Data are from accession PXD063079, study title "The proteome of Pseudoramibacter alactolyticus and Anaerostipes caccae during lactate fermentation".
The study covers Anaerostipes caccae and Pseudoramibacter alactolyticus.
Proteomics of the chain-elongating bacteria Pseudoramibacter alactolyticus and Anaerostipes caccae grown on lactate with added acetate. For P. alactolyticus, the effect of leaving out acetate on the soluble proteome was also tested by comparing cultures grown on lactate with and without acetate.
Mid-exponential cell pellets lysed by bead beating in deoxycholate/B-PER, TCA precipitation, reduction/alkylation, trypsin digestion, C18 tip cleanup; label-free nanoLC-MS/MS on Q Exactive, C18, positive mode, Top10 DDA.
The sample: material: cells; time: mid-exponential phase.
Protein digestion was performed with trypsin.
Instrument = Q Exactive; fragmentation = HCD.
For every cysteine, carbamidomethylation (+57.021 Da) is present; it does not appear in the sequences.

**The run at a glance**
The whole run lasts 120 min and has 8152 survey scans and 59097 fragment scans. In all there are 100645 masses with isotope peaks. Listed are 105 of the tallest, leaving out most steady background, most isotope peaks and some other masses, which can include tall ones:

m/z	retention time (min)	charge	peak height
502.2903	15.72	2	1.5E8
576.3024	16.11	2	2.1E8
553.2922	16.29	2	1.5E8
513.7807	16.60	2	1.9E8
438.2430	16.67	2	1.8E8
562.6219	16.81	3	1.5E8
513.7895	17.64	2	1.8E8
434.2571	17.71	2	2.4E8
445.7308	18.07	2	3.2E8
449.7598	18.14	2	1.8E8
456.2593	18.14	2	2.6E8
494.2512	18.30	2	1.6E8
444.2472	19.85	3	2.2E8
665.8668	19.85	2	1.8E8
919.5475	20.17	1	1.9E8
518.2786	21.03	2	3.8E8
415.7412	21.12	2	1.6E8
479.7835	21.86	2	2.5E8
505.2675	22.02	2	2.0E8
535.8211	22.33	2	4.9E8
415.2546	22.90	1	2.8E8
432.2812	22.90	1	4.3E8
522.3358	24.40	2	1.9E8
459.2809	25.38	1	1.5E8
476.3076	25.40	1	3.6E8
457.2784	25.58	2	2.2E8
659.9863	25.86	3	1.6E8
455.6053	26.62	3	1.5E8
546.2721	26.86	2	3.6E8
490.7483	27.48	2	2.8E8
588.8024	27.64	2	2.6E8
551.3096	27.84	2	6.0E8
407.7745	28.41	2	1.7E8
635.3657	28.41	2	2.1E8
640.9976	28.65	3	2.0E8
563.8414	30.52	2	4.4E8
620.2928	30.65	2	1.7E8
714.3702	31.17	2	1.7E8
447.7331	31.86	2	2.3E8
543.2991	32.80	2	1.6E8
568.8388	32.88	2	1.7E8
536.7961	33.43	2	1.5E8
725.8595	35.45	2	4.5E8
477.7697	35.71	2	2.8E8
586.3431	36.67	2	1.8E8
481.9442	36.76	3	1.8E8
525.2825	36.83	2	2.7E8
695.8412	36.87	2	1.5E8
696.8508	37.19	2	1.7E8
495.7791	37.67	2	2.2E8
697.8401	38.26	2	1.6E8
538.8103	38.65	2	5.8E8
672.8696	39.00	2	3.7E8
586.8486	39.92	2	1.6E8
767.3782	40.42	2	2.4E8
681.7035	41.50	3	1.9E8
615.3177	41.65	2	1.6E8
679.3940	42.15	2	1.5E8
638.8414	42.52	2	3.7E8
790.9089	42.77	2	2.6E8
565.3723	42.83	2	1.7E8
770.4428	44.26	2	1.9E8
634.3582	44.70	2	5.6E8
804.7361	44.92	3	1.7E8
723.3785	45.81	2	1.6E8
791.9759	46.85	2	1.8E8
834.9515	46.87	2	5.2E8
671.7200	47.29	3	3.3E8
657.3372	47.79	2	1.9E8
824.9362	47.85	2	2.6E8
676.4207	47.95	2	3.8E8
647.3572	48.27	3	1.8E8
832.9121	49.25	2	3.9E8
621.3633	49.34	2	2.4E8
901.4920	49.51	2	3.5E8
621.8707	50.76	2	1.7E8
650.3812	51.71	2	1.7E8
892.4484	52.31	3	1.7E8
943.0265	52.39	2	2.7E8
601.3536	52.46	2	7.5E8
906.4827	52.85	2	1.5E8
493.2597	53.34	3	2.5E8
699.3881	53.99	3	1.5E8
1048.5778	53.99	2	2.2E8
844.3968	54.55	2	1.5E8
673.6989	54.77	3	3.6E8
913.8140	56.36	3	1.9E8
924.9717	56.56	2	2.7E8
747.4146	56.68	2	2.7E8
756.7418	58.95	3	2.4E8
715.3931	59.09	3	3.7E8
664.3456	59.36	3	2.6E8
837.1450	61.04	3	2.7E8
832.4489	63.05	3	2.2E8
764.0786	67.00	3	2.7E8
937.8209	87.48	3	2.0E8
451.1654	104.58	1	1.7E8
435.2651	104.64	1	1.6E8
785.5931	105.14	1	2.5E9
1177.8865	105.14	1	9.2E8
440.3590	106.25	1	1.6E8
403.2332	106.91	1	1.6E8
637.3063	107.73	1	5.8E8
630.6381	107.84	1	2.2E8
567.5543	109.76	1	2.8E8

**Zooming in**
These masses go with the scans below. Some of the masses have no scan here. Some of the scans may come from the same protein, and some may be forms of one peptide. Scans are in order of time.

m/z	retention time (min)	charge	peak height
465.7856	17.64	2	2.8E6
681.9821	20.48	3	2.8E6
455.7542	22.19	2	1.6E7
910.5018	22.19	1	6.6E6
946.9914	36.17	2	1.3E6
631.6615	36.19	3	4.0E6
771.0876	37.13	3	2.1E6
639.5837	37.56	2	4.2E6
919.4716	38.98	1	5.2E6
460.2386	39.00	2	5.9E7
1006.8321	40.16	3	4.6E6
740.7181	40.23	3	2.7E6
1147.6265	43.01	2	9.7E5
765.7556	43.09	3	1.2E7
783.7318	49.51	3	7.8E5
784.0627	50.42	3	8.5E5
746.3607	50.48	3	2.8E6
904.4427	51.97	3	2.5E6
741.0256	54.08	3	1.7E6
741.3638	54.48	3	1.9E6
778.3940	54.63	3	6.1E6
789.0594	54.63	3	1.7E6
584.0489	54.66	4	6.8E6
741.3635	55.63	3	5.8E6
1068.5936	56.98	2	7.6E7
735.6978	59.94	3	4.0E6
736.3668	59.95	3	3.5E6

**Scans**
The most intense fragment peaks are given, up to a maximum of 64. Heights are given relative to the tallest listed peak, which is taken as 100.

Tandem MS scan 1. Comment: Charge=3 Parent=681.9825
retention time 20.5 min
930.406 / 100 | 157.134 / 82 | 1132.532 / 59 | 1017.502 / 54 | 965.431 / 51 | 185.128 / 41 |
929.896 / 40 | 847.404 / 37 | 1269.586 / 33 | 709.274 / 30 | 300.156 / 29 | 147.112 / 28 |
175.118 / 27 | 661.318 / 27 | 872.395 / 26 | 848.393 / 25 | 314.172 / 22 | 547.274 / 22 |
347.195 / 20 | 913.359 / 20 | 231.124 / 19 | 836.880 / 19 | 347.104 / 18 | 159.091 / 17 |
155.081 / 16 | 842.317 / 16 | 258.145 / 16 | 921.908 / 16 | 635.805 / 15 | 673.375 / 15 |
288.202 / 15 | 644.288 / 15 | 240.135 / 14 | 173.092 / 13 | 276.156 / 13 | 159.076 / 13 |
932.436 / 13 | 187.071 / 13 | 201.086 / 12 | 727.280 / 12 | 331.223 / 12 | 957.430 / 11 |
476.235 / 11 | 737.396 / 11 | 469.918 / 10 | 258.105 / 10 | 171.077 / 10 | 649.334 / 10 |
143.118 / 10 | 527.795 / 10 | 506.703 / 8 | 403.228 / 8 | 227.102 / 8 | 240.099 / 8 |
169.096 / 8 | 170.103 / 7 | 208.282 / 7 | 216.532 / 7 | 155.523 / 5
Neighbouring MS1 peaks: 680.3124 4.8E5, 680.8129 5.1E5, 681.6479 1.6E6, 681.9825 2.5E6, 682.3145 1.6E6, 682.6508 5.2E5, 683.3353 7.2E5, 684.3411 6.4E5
Interpreted peaks: [(147.112, "y1"), (157.134, "a2"), (159.076, "internal-AD-CO"), (159.091, "imm W"), (173.092, "internal-AE-CO"), (185.128, "b2"), (187.071, "internal-AD"), (201.086, "internal-AE"), (258.145, "y2-H2O"), (276.156, "y2"), (300.156, "b3"), (347.104, "internal-DAC"), (347.195, "y3"), (476.235, "y4"), (547.274, "y5"), (644.288, "y6-NH3"), (661.318, "y6"), (836.880, "y14++"), (847.404, "y7"), (872.395, "y15++"), (929.896, "y16++"), (930.406, "y16++ 13C"), (965.431, "y17++"), (1017.502, "y9"), (1132.532, "y10"), (1269.586, "y11")]
Matches:
* LADACDKHN(deam)GLWNAEAEK isolated at M+1 (confidence 90%)
From: GroES-like protein (ANACAC_00867, B0MBE0, Anaerostipes caccae)

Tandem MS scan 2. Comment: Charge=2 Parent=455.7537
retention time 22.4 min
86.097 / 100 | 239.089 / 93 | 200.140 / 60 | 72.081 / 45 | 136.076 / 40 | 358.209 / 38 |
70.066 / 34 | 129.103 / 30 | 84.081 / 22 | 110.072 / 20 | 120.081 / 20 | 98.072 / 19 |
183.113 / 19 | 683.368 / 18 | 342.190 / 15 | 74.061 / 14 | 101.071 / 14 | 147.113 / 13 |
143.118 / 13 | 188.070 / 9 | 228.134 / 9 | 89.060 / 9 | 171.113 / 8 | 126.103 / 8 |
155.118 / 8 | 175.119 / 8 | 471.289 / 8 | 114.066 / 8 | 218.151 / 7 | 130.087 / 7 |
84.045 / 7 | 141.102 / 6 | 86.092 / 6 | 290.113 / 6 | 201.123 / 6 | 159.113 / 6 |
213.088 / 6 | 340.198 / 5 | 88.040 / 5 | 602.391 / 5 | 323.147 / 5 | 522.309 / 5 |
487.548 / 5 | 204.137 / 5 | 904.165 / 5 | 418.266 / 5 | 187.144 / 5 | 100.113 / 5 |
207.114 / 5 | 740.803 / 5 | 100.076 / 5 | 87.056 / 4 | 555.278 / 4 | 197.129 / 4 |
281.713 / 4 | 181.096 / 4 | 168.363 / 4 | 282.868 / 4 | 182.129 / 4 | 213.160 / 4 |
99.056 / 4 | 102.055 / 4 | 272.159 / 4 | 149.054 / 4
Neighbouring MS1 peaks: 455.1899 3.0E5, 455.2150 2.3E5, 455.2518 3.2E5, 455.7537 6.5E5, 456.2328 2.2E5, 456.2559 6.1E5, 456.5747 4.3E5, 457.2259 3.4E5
Interpreted peaks: [(70.066, "imm P"), (84.081, "imm K-NH3"), (86.097, "imm L/I"), (87.056, "a1"), (88.040, "imm D"), (129.103, "y1-H2O"), (130.087, "y1-NH3"), (147.113, "y1"), (200.140, "a2"), (204.137, "y2"), (228.134, "b2"), (340.198, "y4-H2O"), (342.190, "y7++"), (358.209, "y4"), (471.289, "y5"), (683.368, "y7")]
Matches:
* NLPDIPGGK (confidence 98%)
From: GroES-like protein (ANACAC_00867, B0MBE0, Anaerostipes caccae)

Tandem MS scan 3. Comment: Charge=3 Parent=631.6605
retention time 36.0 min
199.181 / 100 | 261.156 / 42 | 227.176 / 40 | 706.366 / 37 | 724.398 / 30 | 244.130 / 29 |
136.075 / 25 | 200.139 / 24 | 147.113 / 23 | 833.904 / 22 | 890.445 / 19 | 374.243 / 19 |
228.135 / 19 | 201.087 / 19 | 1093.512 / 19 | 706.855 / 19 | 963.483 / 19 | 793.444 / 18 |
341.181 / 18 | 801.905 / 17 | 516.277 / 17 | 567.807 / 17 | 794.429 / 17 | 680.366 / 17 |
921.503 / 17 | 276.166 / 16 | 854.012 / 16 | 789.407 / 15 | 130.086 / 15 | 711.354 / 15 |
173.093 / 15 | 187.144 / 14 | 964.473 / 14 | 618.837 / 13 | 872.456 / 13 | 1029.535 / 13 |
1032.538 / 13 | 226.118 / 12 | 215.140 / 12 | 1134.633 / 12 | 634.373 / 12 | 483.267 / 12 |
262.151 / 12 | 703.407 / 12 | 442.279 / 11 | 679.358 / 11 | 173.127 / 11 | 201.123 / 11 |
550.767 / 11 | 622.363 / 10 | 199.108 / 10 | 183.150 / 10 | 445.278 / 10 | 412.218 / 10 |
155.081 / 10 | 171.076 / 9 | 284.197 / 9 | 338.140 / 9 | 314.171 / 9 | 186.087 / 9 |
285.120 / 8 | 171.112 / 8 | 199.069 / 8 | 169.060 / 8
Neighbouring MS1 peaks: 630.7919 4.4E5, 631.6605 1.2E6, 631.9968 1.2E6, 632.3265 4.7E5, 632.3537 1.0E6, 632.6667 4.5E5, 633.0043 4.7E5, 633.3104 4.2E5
Interpreted peaks: [(130.086, "y1-NH3"), (147.113, "y1"), (199.181, "a2"), (227.176, "b2"), (244.130, "y2-NH3"), (261.156, "y2"), (284.197, "b3"), (314.171, "internal-EAI"), (374.243, "y3"), (445.278, "y4"), (679.358, "y13-CH4SO++"), (711.354, "y13++"), (801.905, "y16-CH4SO++"), (833.904, "y16++"), (890.445, "y17++"), (964.473, "y8"), (1093.512, "y9")]
Matches:
* ILGSTGGTIEDM(ox)KEAINK (confidence 99%)
From: GroES-like protein (ANACAC_00867, B0MBE0, Anaerostipes caccae)

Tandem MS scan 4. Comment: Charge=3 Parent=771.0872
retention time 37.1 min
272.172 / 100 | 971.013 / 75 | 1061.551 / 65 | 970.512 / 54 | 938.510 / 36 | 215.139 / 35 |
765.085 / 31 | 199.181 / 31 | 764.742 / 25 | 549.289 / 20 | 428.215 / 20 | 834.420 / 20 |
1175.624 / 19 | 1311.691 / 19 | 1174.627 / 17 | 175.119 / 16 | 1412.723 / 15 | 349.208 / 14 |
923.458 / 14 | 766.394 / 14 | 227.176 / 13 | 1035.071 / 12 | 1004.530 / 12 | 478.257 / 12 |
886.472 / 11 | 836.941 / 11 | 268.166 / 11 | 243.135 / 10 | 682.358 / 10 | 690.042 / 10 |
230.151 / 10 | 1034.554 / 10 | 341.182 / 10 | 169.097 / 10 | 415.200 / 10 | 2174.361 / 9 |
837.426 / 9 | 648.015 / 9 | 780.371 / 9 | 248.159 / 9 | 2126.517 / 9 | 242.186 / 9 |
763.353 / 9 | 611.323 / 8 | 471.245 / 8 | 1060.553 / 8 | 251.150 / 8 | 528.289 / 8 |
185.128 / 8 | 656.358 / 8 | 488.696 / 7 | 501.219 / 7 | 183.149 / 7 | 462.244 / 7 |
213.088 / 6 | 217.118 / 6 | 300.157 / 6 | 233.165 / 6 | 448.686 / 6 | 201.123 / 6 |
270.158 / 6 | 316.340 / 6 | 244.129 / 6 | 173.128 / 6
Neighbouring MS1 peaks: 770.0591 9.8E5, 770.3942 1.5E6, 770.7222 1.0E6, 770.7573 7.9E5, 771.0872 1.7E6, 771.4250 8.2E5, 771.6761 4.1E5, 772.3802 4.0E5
Interpreted peaks: [(169.097, "internal-PA"), (215.139, "a2"), (230.151, "y2-H2O"), (242.186, "internal-IK"), (243.135, "b2"), (248.159, "y2"), (251.150, "internal-HI"), (268.166, "internal-PAV"), (270.158, "b5++"), (300.157, "internal-IDA"), (349.208, "y3"), (415.200, "internal-PAVM(ox)"), (478.257, "y4"), (528.289, "internal-PAVM(ox)I"), (549.289, "y5"), (656.358, "y13++"), (690.042, "y20+++"), (764.742, "parent-H2O+++"), (765.085, "parent-NH3+++"), (834.420, "y8"), (836.941, "y16++"), (886.472, "y17++"), (938.510, "y19-CH4SO++"), (970.512, "y19++"), (971.013, "y19++ 13C"), (1004.530, "y10"), (1034.554, "y20++"), (1061.551, "y11"), (1174.627, "y12"), (1175.624, "y12 13C"), (1311.691, "y13"), (1412.723, "y14")]
Matches:
* EIKPAVM(ox)ITHIGGIDAVAETTK isolated at M+1 (confidence 99%)
From: GroES-like protein (ANACAC_00867, B0MBE0, Anaerostipes caccae)

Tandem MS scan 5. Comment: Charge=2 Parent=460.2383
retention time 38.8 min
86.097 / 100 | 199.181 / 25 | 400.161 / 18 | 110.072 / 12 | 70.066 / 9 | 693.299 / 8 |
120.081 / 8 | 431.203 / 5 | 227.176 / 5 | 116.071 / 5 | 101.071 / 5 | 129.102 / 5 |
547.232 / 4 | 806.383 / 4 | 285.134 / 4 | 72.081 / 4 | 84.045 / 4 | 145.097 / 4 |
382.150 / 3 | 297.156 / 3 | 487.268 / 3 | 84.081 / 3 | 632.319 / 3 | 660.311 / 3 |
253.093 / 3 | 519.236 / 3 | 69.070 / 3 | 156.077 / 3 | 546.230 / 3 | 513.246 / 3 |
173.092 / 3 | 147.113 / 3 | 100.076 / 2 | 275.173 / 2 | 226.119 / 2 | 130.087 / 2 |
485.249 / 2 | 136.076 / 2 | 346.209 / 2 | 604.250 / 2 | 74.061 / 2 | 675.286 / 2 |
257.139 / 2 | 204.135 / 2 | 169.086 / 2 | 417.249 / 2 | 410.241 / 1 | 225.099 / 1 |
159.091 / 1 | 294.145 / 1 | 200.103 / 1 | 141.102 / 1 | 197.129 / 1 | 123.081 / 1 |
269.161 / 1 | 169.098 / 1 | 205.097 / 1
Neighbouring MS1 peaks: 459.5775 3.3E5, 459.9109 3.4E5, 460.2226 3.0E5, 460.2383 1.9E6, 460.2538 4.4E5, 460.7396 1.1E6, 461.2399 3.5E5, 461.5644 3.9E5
Interpreted peaks: [(86.097, "imm L/I"), (110.072, "imm H"), (120.081, "imm F"), (199.181, "a2"), (205.097, "internal-FG"), (225.099, "internal-DH-CO"), (227.176, "b2"), (253.093, "internal-DH"), (257.139, "internal-HF-CO"), (285.134, "internal-HF"), (294.145, "y3"), (400.161, "internal-FDH"), (431.203, "y4"), (513.246, "internal-LFDH"), (546.230, "y5"), (547.232, "internal-FDHF"), (675.286, "y6-H2O"), (693.299, "y6"), (806.383, "y7")]
Matches:
* ILFDHFGA (confidence 99%)
From: GroES-like protein (ANACAC_00867, B0MBE0, Anaerostipes caccae)

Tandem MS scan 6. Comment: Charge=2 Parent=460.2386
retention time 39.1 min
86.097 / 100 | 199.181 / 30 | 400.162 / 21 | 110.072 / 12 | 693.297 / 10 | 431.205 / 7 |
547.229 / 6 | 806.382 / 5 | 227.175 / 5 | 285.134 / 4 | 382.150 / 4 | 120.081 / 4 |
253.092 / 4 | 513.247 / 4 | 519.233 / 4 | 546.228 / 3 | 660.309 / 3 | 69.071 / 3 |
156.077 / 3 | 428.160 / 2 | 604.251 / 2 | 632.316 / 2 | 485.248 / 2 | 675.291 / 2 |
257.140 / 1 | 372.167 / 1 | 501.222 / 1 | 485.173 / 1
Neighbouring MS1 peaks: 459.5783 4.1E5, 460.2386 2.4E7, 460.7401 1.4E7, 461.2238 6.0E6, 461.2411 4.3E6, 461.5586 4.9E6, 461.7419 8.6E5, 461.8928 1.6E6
The same precursor as scan 5 and at about the same time. Recurring here: scan 5's b2, y4, y5, y6 and y7.
Interpreted peaks: [(86.097, "imm L/I"), (110.072, "imm H"), (120.081, "imm F"), (199.181, "a2"), (227.175, "b2"), (253.092, "internal-DH"), (257.140, "internal-HF-CO"), (285.134, "internal-HF"), (400.162, "internal-FDH"), (431.205, "y4"), (513.247, "internal-LFDH"), (546.228, "y5"), (547.229, "internal-FDHF"), (675.291, "y6-H2O"), (693.297, "y6"), (806.382, "y7")]
Matches:
* ILFDHFGA (confidence 99%)
From: GroES-like protein (ANACAC_00867, B0MBE0, Anaerostipes caccae)

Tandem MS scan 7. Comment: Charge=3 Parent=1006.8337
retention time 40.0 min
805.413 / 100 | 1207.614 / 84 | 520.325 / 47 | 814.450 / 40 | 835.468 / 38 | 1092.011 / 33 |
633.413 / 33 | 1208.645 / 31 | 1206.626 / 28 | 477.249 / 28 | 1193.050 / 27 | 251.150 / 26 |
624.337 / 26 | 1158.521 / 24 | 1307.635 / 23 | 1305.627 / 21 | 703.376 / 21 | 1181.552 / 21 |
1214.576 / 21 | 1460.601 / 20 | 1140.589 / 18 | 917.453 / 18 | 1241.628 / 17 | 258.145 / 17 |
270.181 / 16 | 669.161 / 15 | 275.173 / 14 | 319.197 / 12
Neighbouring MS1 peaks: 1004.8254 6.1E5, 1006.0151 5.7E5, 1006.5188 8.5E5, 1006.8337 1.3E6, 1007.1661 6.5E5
Interpreted peaks: -
Matches: none found
A peptide near this m/z would explain some peaks: IGVIHISDPSEGSGYTYTHDQGIIAMQK (3+, m/z 1006.50): b3 270.181, y2 275.173, y4 477.249, b5 520.325, b6 633.413, b8 835.468, y10 1140.589, y11 1241.628

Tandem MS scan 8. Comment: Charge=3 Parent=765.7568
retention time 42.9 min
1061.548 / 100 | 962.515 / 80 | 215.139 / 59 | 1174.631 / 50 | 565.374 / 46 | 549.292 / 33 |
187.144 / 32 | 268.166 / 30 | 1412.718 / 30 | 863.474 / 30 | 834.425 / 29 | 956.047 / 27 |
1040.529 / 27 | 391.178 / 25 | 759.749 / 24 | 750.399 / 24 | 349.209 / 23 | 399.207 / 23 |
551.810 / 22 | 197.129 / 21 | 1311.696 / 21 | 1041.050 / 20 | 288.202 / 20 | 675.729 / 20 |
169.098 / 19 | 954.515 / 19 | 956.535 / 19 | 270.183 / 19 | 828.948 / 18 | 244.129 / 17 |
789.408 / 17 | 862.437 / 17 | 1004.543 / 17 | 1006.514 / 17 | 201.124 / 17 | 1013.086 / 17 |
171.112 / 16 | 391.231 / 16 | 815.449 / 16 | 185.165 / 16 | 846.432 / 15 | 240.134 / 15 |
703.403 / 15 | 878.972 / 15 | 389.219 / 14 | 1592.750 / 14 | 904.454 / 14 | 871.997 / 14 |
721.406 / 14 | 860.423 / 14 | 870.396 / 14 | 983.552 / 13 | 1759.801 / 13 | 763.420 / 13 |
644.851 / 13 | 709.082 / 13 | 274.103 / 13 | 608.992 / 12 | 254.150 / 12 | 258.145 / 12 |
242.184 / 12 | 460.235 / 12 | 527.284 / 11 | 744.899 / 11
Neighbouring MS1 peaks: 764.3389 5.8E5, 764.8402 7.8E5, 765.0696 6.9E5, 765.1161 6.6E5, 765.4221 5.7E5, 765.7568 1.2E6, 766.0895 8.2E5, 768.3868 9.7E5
Interpreted peaks: [(215.139, "a2"), (268.166, "internal-PAV"), (349.209, "y3"), (399.207, "internal-PAVM"), (460.235, "y4-H2O"), (549.292, "y5"), (551.810, "b10-H2O++"), (759.749, "parent-NH3+++"), (763.420, "y15++"), (815.449, "b16-NH3++"), (828.948, "y16++"), (834.425, "y8"), (962.515, "y19++"), (983.552, "b9"), (1004.543, "y10"), (1061.548, "y11"), (1174.631, "y12"), (1311.696, "y13"), (1412.718, "y14")]
Matches:
* EIKPAVMITHIGGIDAVAETTK isolated at M+1 (confidence 98%)
From: GroES-like protein (ANACAC_00867, B0MBE0, Anaerostipes caccae)

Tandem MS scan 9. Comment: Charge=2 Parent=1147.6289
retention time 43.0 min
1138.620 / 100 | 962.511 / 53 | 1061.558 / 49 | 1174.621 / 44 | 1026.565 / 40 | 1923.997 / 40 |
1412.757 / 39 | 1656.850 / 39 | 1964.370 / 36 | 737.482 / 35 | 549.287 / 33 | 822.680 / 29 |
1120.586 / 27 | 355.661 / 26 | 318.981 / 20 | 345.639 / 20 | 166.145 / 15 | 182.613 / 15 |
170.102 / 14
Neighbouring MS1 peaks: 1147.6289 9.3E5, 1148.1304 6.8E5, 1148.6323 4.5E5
Interpreted peaks: [(549.287, "y5"), (962.511, "y19++"), (1026.565, "y20++"), (1061.558, "y11"), (1138.620, "parent-H2O++"), (1174.621, "y12"), (1412.757, "y14"), (1656.850, "y16"), (1923.997, "y19")]
Matches:
* EIKPAVMITHIGGIDAVAETTK (confidence 90%)
From: GroES-like protein (ANACAC_00867, B0MBE0, Anaerostipes caccae)

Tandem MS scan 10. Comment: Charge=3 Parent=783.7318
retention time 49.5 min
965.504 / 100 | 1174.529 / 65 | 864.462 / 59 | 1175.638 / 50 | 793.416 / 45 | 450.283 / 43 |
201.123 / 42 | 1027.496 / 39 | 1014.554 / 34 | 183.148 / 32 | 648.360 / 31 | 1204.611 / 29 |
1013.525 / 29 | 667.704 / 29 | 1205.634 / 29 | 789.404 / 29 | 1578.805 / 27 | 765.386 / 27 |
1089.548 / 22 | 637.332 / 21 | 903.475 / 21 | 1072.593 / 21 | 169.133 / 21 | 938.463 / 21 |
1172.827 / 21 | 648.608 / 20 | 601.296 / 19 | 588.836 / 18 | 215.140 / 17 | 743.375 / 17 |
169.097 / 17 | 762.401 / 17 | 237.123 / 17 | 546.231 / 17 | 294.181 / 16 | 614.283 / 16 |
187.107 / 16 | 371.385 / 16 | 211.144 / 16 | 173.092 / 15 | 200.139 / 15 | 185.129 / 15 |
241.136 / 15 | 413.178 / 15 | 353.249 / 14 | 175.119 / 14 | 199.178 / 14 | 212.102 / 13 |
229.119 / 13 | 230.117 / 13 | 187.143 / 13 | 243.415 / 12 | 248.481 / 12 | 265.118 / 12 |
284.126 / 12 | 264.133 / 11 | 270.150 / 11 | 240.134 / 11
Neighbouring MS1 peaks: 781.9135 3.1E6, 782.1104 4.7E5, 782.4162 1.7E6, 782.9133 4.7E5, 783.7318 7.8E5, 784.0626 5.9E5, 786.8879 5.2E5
Interpreted peaks: [(450.283, "y3"), (637.332, "b5"), (765.386, "b6"), (793.416, "y6"), (864.462, "y7"), (965.504, "y8"), (1027.496, "b8"), (1174.529, "b9"), (1175.638, "y10")]
Matches:
* KLTYMQFDM(ox)PLTAIDDFRK (confidence 90%)
From: GroES-like protein (ANACAC_00867, B0MBE0, Anaerostipes caccae)

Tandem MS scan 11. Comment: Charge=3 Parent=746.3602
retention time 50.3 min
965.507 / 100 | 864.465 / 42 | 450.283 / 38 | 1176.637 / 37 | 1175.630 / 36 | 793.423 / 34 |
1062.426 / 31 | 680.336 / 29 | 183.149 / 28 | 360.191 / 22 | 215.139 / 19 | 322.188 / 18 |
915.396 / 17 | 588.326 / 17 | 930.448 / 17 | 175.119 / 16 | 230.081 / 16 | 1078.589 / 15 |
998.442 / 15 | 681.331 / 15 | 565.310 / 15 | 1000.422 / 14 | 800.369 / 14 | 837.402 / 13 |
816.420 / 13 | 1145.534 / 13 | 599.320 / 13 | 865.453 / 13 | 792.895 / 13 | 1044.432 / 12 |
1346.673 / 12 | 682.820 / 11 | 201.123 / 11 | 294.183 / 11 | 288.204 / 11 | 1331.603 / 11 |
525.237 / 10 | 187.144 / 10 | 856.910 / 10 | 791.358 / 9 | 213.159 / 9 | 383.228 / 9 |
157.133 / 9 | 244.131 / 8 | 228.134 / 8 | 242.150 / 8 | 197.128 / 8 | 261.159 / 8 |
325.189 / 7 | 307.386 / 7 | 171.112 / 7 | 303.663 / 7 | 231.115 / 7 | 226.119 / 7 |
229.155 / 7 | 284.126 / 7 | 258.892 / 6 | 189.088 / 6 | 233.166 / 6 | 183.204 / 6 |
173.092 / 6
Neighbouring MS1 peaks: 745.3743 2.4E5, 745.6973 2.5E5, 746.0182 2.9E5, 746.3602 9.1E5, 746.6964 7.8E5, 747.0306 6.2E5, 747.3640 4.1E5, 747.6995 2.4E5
Compared with scan 10, the neutral mass is about 112.11 Da lighter. Shared peaks include scan 10's y3, y6, y7, y8 and y10. Moved by the same mass: scan 10's b8 to 915.396 (b7 here), b9 to 1062.426 (b8 here).
Interpreted peaks: [(173.092, "internal-TA"), (187.144, "a2"), (197.128, "b2-H2O"), (215.139, "b2"), (360.191, "b3-H2O"), (383.228, "internal-PLTA"), (450.283, "y3"), (525.237, "b4"), (565.310, "y4"), (588.326, "y10++"), (680.336, "y5"), (792.895, "y13++"), (793.423, "y6"), (800.369, "b6"), (856.910, "y14++"), (864.465, "y7"), (915.396, "b7"), (930.448, "y15++"), (965.507, "y8"), (1044.432, "b8-H2O"), (1062.426, "b8"), (1078.589, "y9"), (1175.630, "y10"), (1176.637, "y10 13C")]
Matches:
* LTYM(ox)QFDM(ox)PLTAIDDFRK (confidence 99%)
From: GroES-like protein (ANACAC_00867, B0MBE0, Anaerostipes caccae)

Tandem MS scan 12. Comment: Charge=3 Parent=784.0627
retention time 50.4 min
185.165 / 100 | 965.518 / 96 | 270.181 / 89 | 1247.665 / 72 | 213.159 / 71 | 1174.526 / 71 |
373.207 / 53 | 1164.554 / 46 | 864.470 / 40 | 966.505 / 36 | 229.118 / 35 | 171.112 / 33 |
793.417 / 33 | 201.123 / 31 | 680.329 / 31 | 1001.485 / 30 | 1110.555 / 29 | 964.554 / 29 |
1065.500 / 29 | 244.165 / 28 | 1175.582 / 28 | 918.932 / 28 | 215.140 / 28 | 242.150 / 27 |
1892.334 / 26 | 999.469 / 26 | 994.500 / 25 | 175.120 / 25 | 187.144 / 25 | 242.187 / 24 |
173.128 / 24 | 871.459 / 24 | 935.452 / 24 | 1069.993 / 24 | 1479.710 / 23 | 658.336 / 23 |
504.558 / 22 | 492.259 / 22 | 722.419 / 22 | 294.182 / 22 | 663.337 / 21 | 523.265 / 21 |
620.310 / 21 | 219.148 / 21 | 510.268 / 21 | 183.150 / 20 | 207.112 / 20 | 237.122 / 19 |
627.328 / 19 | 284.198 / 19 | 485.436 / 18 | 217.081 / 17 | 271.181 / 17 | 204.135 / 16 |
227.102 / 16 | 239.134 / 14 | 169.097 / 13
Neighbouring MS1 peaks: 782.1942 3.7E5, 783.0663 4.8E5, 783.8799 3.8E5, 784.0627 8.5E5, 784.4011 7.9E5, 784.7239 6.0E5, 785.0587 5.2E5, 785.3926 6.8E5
Interpreted peaks: [(242.187, "b2"), (620.310, "b5-NH3"), (680.329, "y5"), (793.417, "y6"), (864.470, "y7"), (965.518, "y8"), (1174.526, "b9")]
Matches:
* KLTYMQFDM(ox)PLTAIDDFRK isolated at M+1 (confidence 45%)
* KLTYM(ox)QFDMPLTAIDDFRK isolated at M+1 (confidence 25%)
Same sequence; the site is what is uncertain.
From: GroES-like protein (ANACAC_00867, B0MBE0, Anaerostipes caccae), if the peptide is right

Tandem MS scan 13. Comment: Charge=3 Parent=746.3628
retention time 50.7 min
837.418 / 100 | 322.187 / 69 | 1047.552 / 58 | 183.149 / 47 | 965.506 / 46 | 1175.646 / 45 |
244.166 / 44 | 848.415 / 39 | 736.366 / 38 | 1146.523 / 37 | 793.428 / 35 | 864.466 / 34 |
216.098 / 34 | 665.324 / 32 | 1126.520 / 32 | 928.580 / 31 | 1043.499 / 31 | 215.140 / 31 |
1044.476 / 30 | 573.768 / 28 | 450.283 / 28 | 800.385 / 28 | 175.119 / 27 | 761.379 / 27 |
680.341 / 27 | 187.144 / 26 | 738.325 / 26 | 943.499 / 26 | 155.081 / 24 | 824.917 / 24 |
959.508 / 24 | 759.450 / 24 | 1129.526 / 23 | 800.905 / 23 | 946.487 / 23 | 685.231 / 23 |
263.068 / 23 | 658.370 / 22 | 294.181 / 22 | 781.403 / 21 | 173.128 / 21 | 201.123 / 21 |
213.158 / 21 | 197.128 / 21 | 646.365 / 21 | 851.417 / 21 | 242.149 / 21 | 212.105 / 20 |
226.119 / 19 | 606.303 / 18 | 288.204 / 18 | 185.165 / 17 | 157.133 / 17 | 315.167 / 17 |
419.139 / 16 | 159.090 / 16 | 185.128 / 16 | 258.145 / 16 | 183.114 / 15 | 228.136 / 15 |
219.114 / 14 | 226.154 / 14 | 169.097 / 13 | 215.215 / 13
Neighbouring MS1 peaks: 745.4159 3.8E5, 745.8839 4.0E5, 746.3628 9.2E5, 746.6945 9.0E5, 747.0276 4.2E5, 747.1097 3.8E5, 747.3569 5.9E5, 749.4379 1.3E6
Interpreted peaks: [(175.119, "y1"), (219.114, "y3++"), (322.187, "y2"), (665.324, "y5"), (736.366, "y6"), (781.403, "b6"), (837.418, "y7"), (864.466, "b7-CH4SO"), (1043.499, "b8"), (1047.552, "y9")]
Matches:
* KLTYM(ox)QFDM(ox)PLTAIDDFR (confidence 99%)
From: GroES-like protein (ANACAC_00867, B0MBE0, Anaerostipes caccae)

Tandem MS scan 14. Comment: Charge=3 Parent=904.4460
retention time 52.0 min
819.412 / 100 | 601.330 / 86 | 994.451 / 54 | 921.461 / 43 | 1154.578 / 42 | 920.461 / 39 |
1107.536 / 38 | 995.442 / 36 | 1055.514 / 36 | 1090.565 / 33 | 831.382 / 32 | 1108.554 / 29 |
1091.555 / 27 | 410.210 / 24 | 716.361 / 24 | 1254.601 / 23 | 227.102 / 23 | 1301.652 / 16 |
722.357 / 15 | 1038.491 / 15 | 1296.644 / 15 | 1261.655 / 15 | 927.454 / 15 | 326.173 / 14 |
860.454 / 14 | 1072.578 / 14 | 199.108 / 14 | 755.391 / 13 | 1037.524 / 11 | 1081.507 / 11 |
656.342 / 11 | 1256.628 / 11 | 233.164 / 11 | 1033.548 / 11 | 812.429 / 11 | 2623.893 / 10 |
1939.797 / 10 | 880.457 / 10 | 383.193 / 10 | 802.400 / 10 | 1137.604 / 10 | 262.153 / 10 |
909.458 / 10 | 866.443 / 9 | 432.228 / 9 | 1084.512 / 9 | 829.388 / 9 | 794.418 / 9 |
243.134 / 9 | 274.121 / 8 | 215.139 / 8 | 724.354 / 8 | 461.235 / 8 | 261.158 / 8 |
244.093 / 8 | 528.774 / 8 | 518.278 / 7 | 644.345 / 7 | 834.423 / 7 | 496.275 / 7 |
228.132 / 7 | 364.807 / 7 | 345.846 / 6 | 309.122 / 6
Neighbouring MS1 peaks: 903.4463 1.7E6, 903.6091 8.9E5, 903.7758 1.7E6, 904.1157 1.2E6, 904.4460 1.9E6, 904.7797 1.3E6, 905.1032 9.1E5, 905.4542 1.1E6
Interpreted peaks: -
Matches: none found

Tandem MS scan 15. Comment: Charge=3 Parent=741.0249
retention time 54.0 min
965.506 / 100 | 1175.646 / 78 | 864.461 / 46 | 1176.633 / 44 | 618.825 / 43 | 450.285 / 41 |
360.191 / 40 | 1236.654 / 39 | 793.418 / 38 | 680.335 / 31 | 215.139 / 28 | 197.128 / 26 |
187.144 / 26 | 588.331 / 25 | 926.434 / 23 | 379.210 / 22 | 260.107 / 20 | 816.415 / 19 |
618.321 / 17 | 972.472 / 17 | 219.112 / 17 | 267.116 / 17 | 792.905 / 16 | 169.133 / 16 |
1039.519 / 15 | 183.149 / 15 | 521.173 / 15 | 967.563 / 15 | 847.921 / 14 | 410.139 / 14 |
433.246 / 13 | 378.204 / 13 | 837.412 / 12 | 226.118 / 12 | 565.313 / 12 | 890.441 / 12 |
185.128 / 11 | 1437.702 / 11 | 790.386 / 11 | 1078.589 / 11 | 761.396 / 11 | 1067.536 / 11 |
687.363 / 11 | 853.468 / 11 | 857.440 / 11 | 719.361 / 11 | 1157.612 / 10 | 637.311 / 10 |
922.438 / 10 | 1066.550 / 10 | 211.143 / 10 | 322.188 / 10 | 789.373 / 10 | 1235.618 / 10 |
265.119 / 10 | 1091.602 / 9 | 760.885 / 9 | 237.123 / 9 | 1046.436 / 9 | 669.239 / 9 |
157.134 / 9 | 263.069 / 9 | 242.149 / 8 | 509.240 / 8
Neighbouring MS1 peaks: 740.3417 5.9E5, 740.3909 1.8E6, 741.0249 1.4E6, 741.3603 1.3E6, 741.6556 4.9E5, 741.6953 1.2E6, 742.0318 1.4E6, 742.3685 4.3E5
Against scan 11, this peptide measures about 16.01 Da lighter. Shared peaks include that scan's y5, y6, y7, y8, y9, y10, y10++ and y13++. Moved by the same mass, divided by the ion's charge: scan 11's b4 to 509.240, b8 to 1046.436, y15++ to 922.438.
Interpreted peaks: [(157.134, "internal-AI-CO"), (183.149, "internal-PL-CO"), (185.128, "internal-AI"), (187.144, "a2"), (197.128, "b2-H2O"), (211.143, "internal-PL"), (215.139, "b2"), (237.123, "internal-TY-CO"), (260.107, "internal-MQ"), (263.069, "internal-DM(ox)"), (265.119, "internal-TY"), (360.191, "b3-H2O"), (378.204, "b3"), (410.139, "internal-FDM(ox)"), (450.285, "y3"), (509.240, "b4"), (565.313, "y4"), (588.331, "y10++"), (637.311, "b5"), (680.335, "y5"), (687.363, "y12-CH4SO++"), (719.361, "y12++"), (792.905, "y13++"), (793.418, "y6"), (847.921, "y14-H2O++"), (864.461, "y7"), (890.441, "y15-CH4SO++"), (922.438, "y15++"), (965.506, "y8"), (1046.436, "b8"), (1078.589, "y9"), (1157.612, "y10-H2O"), (1175.646, "y10"), (1437.702, "y12")]
Matches:
* LTYMQFDM(ox)PLTAIDDFRK (confidence 90%)
From: GroES-like protein (ANACAC_00867, B0MBE0, Anaerostipes caccae)

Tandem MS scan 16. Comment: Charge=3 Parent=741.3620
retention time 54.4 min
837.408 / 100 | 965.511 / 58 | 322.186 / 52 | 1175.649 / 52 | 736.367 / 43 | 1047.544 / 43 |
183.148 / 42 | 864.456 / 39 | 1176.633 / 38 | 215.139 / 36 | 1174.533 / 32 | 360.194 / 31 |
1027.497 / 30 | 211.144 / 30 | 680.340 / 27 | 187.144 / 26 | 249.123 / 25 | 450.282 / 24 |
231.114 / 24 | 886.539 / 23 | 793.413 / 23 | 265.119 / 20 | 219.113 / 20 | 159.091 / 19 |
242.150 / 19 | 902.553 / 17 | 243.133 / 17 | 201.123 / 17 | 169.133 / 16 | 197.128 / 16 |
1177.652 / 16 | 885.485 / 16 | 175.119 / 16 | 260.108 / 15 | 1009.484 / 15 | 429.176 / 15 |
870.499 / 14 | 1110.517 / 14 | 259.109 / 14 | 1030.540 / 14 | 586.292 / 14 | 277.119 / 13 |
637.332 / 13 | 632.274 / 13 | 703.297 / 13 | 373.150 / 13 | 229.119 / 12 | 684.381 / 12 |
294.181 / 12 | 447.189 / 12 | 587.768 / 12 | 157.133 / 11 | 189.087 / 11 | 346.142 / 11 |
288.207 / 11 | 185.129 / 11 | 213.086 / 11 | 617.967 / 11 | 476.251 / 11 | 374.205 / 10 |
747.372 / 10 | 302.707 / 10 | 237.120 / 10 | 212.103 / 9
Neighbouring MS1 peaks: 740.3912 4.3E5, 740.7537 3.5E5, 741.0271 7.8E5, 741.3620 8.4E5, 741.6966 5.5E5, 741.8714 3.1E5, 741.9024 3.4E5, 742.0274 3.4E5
Interpreted peaks: [(175.119, "y1"), (219.113, "y3++"), (322.186, "y2"), (587.768, "b9++"), (637.332, "b5"), (736.367, "y6"), (747.372, "b6-H2O"), (837.408, "y7"), (1009.484, "b8-H2O"), (1027.497, "b8"), (1030.540, "y9-NH3"), (1047.544, "y9"), (1174.533, "b9")]
Matches:
* KLTYMQFDM(ox)PLTAIDDFR isolated at M+1 (confidence 80%)
* LTYM(ox)QFDMPLTAIDDFRK isolated at M+1 (confidence 10%)
Different peptides fit this precursor.
From: GroES-like protein (ANACAC_00867, B0MBE0, Anaerostipes caccae), if the peptide is right

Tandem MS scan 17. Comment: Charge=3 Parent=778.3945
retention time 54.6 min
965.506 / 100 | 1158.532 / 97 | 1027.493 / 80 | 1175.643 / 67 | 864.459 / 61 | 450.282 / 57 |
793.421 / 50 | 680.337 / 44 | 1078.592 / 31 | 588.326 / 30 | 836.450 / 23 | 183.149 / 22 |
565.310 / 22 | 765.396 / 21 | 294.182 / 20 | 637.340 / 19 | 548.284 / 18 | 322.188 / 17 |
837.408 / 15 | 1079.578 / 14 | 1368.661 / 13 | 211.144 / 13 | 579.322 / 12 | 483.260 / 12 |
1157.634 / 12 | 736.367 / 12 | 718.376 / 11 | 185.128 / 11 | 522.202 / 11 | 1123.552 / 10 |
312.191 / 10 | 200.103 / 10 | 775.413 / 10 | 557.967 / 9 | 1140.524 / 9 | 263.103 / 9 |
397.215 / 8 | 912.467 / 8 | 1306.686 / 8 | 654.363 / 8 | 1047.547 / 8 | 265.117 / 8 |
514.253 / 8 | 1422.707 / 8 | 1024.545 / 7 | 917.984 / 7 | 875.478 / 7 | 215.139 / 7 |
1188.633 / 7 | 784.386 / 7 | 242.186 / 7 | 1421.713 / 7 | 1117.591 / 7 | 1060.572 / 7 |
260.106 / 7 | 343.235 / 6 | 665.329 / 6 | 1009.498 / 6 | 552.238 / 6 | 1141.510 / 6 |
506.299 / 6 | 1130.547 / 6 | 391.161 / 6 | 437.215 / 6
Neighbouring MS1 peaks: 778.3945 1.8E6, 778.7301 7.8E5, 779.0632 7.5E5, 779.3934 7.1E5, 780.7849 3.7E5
Relative to scan 10, this peptide measures about 16.01 Da lighter. Recurring here: scan 10's b5, b6, b8, y3, y6, y7, y8 and y10. Moved by the same mass: scan 10's b9 to 1158.532.
Interpreted peaks: [(183.149, "internal-PL-CO"), (185.128, "internal-AI"), (211.144, "internal-PL"), (215.139, "internal-LT"), (242.186, "b2"), (260.106, "internal-MQ"), (263.103, "internal-FD"), (265.117, "internal-TY"), (294.182, "internal-PLT-H2O"), (312.191, "internal-PLT"), (343.235, "b3"), (391.161, "internal-QFD"), (397.215, "y6++"), (450.282, "y3"), (483.260, "y8++"), (506.299, "b4"), (514.253, "b8++"), (522.202, "internal-MQFD"), (548.284, "y4-NH3"), (565.310, "y4"), (579.322, "y10-H2O++"), (588.326, "y10++"), (637.340, "b5"), (680.337, "y5"), (765.396, "b6"), (775.413, "y6-H2O"), (793.421, "y6"), (864.459, "y7"), (912.467, "b7"), (965.506, "y8"), (1027.493, "b8"), (1060.572, "y9-H2O"), (1078.592, "y9"), (1130.547, "a9"), (1140.524, "b9-H2O"), (1141.510, "b9-NH3"), (1157.634, "y10-H2O"), (1158.532, "b9"), (1175.643, "y10"), (1306.686, "y11"), (1368.661, "b11"), (1421.713, "y12"), (1422.707, "y12 13C")]
Matches:
* KLTYMQFDMPLTAIDDFRK (confidence 99%)
From: GroES-like protein (ANACAC_00867, B0MBE0, Anaerostipes caccae)

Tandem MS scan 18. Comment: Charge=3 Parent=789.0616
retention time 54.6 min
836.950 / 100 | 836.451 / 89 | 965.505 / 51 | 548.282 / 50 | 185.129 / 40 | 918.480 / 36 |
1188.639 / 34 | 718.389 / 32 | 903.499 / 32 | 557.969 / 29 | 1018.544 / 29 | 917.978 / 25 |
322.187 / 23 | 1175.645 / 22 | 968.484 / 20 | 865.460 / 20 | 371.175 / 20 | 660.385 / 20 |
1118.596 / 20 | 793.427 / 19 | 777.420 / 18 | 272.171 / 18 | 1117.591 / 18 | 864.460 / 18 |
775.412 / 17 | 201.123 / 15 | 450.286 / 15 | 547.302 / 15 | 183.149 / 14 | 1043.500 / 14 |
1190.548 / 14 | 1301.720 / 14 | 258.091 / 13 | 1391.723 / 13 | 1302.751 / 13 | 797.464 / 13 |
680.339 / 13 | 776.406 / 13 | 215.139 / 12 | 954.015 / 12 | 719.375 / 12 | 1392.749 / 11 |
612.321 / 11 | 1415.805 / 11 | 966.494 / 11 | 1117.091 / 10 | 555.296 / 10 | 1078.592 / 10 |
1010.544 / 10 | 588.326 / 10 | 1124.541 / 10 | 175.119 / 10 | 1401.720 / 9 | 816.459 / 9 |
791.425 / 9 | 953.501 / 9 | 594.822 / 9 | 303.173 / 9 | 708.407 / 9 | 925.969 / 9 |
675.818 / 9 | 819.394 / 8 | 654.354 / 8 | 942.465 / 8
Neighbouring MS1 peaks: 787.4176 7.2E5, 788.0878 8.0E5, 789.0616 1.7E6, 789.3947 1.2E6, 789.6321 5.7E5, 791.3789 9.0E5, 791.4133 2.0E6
Relative to scan 10, this peptide measures about 15.99 Da heavier. Recurring here: scan 10's y3, y6, y7, y8 and y10. Moved by the same mass: that scan's b8 to 1043.500.
Interpreted peaks: [(450.286, "y3"), (547.302, "y4-H2O"), (548.282, "y4-NH3"), (588.326, "y10++"), (680.339, "y5"), (775.412, "y6-H2O"), (793.427, "y6"), (864.460, "y7"), (965.505, "y8"), (1043.500, "b8"), (1078.592, "y9"), (1175.645, "y10")]
Matches:
* KLTYM(ox)QFDM(ox)PLTAIDDFRK (confidence 90%)
From: GroES-like protein (ANACAC_00867, B0MBE0, Anaerostipes caccae)

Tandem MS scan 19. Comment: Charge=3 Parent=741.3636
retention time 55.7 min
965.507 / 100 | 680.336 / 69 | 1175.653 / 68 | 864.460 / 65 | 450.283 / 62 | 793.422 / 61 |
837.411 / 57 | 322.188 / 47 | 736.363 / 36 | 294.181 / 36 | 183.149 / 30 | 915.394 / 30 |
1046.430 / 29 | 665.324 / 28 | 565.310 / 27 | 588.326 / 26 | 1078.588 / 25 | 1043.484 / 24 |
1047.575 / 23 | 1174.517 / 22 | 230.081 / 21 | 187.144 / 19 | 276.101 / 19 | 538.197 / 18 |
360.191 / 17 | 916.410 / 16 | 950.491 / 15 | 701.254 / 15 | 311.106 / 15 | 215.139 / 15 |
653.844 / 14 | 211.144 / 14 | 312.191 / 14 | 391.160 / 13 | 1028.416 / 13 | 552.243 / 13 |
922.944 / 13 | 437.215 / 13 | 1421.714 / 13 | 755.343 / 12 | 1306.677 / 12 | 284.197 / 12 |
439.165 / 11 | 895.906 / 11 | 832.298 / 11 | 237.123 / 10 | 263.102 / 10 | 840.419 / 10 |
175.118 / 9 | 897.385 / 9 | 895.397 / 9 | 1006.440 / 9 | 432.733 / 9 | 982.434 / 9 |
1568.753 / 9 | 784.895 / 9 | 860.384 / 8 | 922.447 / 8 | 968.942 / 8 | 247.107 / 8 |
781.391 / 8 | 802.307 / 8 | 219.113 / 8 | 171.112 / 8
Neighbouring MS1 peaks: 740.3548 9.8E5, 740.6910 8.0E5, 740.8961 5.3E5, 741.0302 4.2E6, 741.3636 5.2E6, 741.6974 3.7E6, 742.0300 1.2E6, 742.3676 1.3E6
Interpreted peaks: [(183.149, "internal-PL-CO"), (187.144, "a2"), (211.144, "internal-PL"), (215.139, "b2"), (263.102, "internal-FD"), (276.101, "internal-M(ox)Q"), (294.181, "internal-PLT-H2O"), (311.106, "internal-YM(ox)"), (312.191, "internal-PLT"), (360.191, "b3-H2O"), (391.160, "internal-QFD"), (432.733, "y7++"), (439.165, "internal-YM(ox)Q"), (450.283, "y3"), (538.197, "internal-M(ox)QFD"), (565.310, "y4"), (588.326, "y10++"), (653.844, "y11++"), (680.336, "y5"), (736.363, "b6-CH4SO"), (784.895, "y13++"), (793.422, "y6"), (840.419, "y14-NH3++"), (864.460, "y7"), (897.385, "b7-H2O"), (915.394, "b7"), (922.447, "y15++"), (922.944, "y15++ 13C"), (965.507, "y8"), (982.434, "b8-CH4SO"), (1028.416, "b8-H2O"), (1046.430, "b8"), (1078.588, "y9"), (1175.653, "y10"), (1306.677, "y11"), (1421.714, "y12")]
Matches:
* LTYM(ox)QFDMPLTAIDDFRK isolated at M+1 (confidence 99%)
From: GroES-like protein (ANACAC_00867, B0MBE0, Anaerostipes caccae)

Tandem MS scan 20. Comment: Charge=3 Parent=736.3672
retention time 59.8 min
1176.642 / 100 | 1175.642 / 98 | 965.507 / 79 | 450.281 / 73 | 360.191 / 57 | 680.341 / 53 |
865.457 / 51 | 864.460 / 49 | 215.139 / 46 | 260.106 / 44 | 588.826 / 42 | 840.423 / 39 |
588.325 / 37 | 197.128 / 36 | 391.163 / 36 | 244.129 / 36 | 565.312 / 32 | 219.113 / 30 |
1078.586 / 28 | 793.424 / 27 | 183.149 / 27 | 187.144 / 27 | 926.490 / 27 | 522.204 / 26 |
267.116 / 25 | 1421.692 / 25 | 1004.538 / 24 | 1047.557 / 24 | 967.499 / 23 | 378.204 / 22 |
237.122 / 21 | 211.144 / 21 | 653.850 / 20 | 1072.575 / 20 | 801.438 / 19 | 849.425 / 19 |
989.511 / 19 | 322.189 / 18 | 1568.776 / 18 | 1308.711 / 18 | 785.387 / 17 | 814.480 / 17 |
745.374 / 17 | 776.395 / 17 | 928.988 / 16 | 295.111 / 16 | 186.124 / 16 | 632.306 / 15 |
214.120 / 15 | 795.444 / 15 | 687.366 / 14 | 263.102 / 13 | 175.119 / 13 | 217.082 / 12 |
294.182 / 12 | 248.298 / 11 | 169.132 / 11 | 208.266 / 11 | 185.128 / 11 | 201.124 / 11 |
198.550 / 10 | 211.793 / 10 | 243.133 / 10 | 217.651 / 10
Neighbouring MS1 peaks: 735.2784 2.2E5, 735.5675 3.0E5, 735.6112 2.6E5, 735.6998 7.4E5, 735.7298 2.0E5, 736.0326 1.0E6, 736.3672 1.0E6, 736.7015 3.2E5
Interpreted peaks: [(183.149, "internal-PL-CO"), (185.128, "internal-AI"), (187.144, "a2"), (197.128, "b2-H2O"), (211.144, "internal-PL"), (215.139, "b2"), (260.106, "internal-MQ"), (263.102, "internal-FD"), (267.116, "internal-YM-CO"), (295.111, "internal-YM"), (360.191, "b3-H2O"), (378.204, "b3"), (391.163, "internal-QFD"), (450.281, "y3"), (522.204, "internal-MQFD"), (565.312, "y4"), (588.325, "y10++"), (588.826, "y10++ 13C"), (653.850, "y11++"), (680.341, "y5"), (776.395, "y6-NH3"), (793.424, "y6"), (840.423, "y14-NH3++"), (864.460, "y7"), (865.457, "y7 13C"), (965.507, "y8"), (1078.586, "y9"), (1175.642, "y10"), (1176.642, "y10 13C"), (1421.692, "y12"), (1568.776, "y13")]
Matches:
* LTYMQFDMPLTAIDDFRK isolated at M+2 (confidence 98%)
From: GroES-like protein (ANACAC_00867, B0MBE0, Anaerostipes caccae)

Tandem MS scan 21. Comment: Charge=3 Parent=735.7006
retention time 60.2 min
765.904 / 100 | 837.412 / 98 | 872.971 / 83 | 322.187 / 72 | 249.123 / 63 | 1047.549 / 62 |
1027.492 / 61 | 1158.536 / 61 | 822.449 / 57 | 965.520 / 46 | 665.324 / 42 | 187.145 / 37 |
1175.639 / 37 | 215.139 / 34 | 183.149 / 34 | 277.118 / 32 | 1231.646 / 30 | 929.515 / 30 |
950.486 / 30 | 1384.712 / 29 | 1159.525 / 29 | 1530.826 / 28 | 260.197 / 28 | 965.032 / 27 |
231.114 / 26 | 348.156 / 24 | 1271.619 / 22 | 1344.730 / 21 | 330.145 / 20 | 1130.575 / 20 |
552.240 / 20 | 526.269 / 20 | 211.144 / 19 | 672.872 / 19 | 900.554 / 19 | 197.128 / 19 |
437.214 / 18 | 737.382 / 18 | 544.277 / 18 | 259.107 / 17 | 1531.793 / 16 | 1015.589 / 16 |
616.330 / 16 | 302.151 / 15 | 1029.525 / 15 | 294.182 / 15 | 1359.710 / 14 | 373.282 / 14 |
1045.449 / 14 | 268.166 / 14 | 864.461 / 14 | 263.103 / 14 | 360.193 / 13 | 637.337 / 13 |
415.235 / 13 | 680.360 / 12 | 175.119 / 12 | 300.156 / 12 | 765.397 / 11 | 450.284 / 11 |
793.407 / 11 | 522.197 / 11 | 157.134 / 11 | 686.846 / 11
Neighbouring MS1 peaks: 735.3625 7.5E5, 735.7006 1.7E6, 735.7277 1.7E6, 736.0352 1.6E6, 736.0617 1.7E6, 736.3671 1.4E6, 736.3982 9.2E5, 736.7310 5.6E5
Compared with scan 13, the neutral mass is about 31.99 Da lighter. Shared peaks include that scan's y1, y2, y5, y7 and y9.
Interpreted peaks: [(175.119, "y1"), (300.156, "internal-AID"), (322.187, "y2"), (437.214, "y3"), (552.240, "y4"), (637.337, "b5"), (665.324, "y5"), (765.397, "b6"), (837.412, "y7"), (950.486, "y8"), (1027.492, "b8"), (1047.549, "y9"), (1158.536, "b9")]
Matches:
* KLTYMQFDMPLTAIDDFR (confidence 99%)
From: GroES-like protein (ANACAC_00867, B0MBE0, Anaerostipes caccae)

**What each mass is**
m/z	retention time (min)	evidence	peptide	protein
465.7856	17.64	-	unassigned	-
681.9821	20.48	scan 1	LADACDKHN(deam)GLWNAEAEK isolated at M+1	GroES-like protein (B0MBE0)
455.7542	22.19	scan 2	NLPDIPGGK	GroES-like protein (B0MBE0)
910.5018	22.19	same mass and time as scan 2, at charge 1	NLPDIPGGK	GroES-like protein (B0MBE0)
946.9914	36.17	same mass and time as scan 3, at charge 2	ILGSTGGTIEDM(ox)KEAINK	GroES-like protein (B0MBE0)
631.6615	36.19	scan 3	ILGSTGGTIEDM(ox)KEAINK	GroES-like protein (B0MBE0)
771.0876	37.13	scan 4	EIKPAVM(ox)ITHIGGIDAVAETTK isolated at M+1	GroES-like protein (B0MBE0)
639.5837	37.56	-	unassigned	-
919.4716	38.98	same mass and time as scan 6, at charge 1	ILFDHFGA	GroES-like protein (B0MBE0)
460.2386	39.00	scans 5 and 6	ILFDHFGA	GroES-like protein (B0MBE0)
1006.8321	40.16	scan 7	unassigned	-
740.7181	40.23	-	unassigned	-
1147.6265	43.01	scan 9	EIKPAVMITHIGGIDAVAETTK	GroES-like protein (B0MBE0)
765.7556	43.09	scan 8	EIKPAVMITHIGGIDAVAETTK isolated at M+1	GroES-like protein (B0MBE0)
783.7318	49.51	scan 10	KLTYMQFDM(ox)PLTAIDDFRK	GroES-like protein (B0MBE0)
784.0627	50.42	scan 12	KLTYMQFDM(ox)PLTAIDDFRK isolated at M+1 (only a guess)	GroES-like protein (B0MBE0), if the peptide is right
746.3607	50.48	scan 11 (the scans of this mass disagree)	LTYM(ox)QFDM(ox)PLTAIDDFRK	GroES-like protein (B0MBE0)
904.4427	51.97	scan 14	unassigned	-
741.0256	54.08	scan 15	LTYMQFDM(ox)PLTAIDDFRK	GroES-like protein (B0MBE0)
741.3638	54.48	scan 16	KLTYMQFDM(ox)PLTAIDDFR isolated at M+1 (uncertain)	GroES-like protein (B0MBE0), if the peptide is right
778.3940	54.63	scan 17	KLTYMQFDMPLTAIDDFRK	GroES-like protein (B0MBE0)
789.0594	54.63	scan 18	KLTYM(ox)QFDM(ox)PLTAIDDFRK	GroES-like protein (B0MBE0)
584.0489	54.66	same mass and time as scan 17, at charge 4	KLTYMQFDMPLTAIDDFRK	GroES-like protein (B0MBE0)
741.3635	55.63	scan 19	LTYM(ox)QFDMPLTAIDDFRK isolated at M+1	GroES-like protein (B0MBE0)
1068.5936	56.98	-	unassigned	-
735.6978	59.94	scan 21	KLTYMQFDMPLTAIDDFR	GroES-like protein (B0MBE0)
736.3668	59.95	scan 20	LTYMQFDMPLTAIDDFRK isolated at M+2	GroES-like protein (B0MBE0)

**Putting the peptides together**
- Scans 1, 2, 3, 4, 5, 6, 8, 9, 10, 11, 13, 15, 17, 18, 19, 20 and 21: 8 peptides of GroES-like protein (ANACAC_00867, B0MBE0, Anaerostipes caccae). These scans cover residues 321-338, 343-392 and 403-428 of its 428 residues. Scans 12 and 16 may belong here too.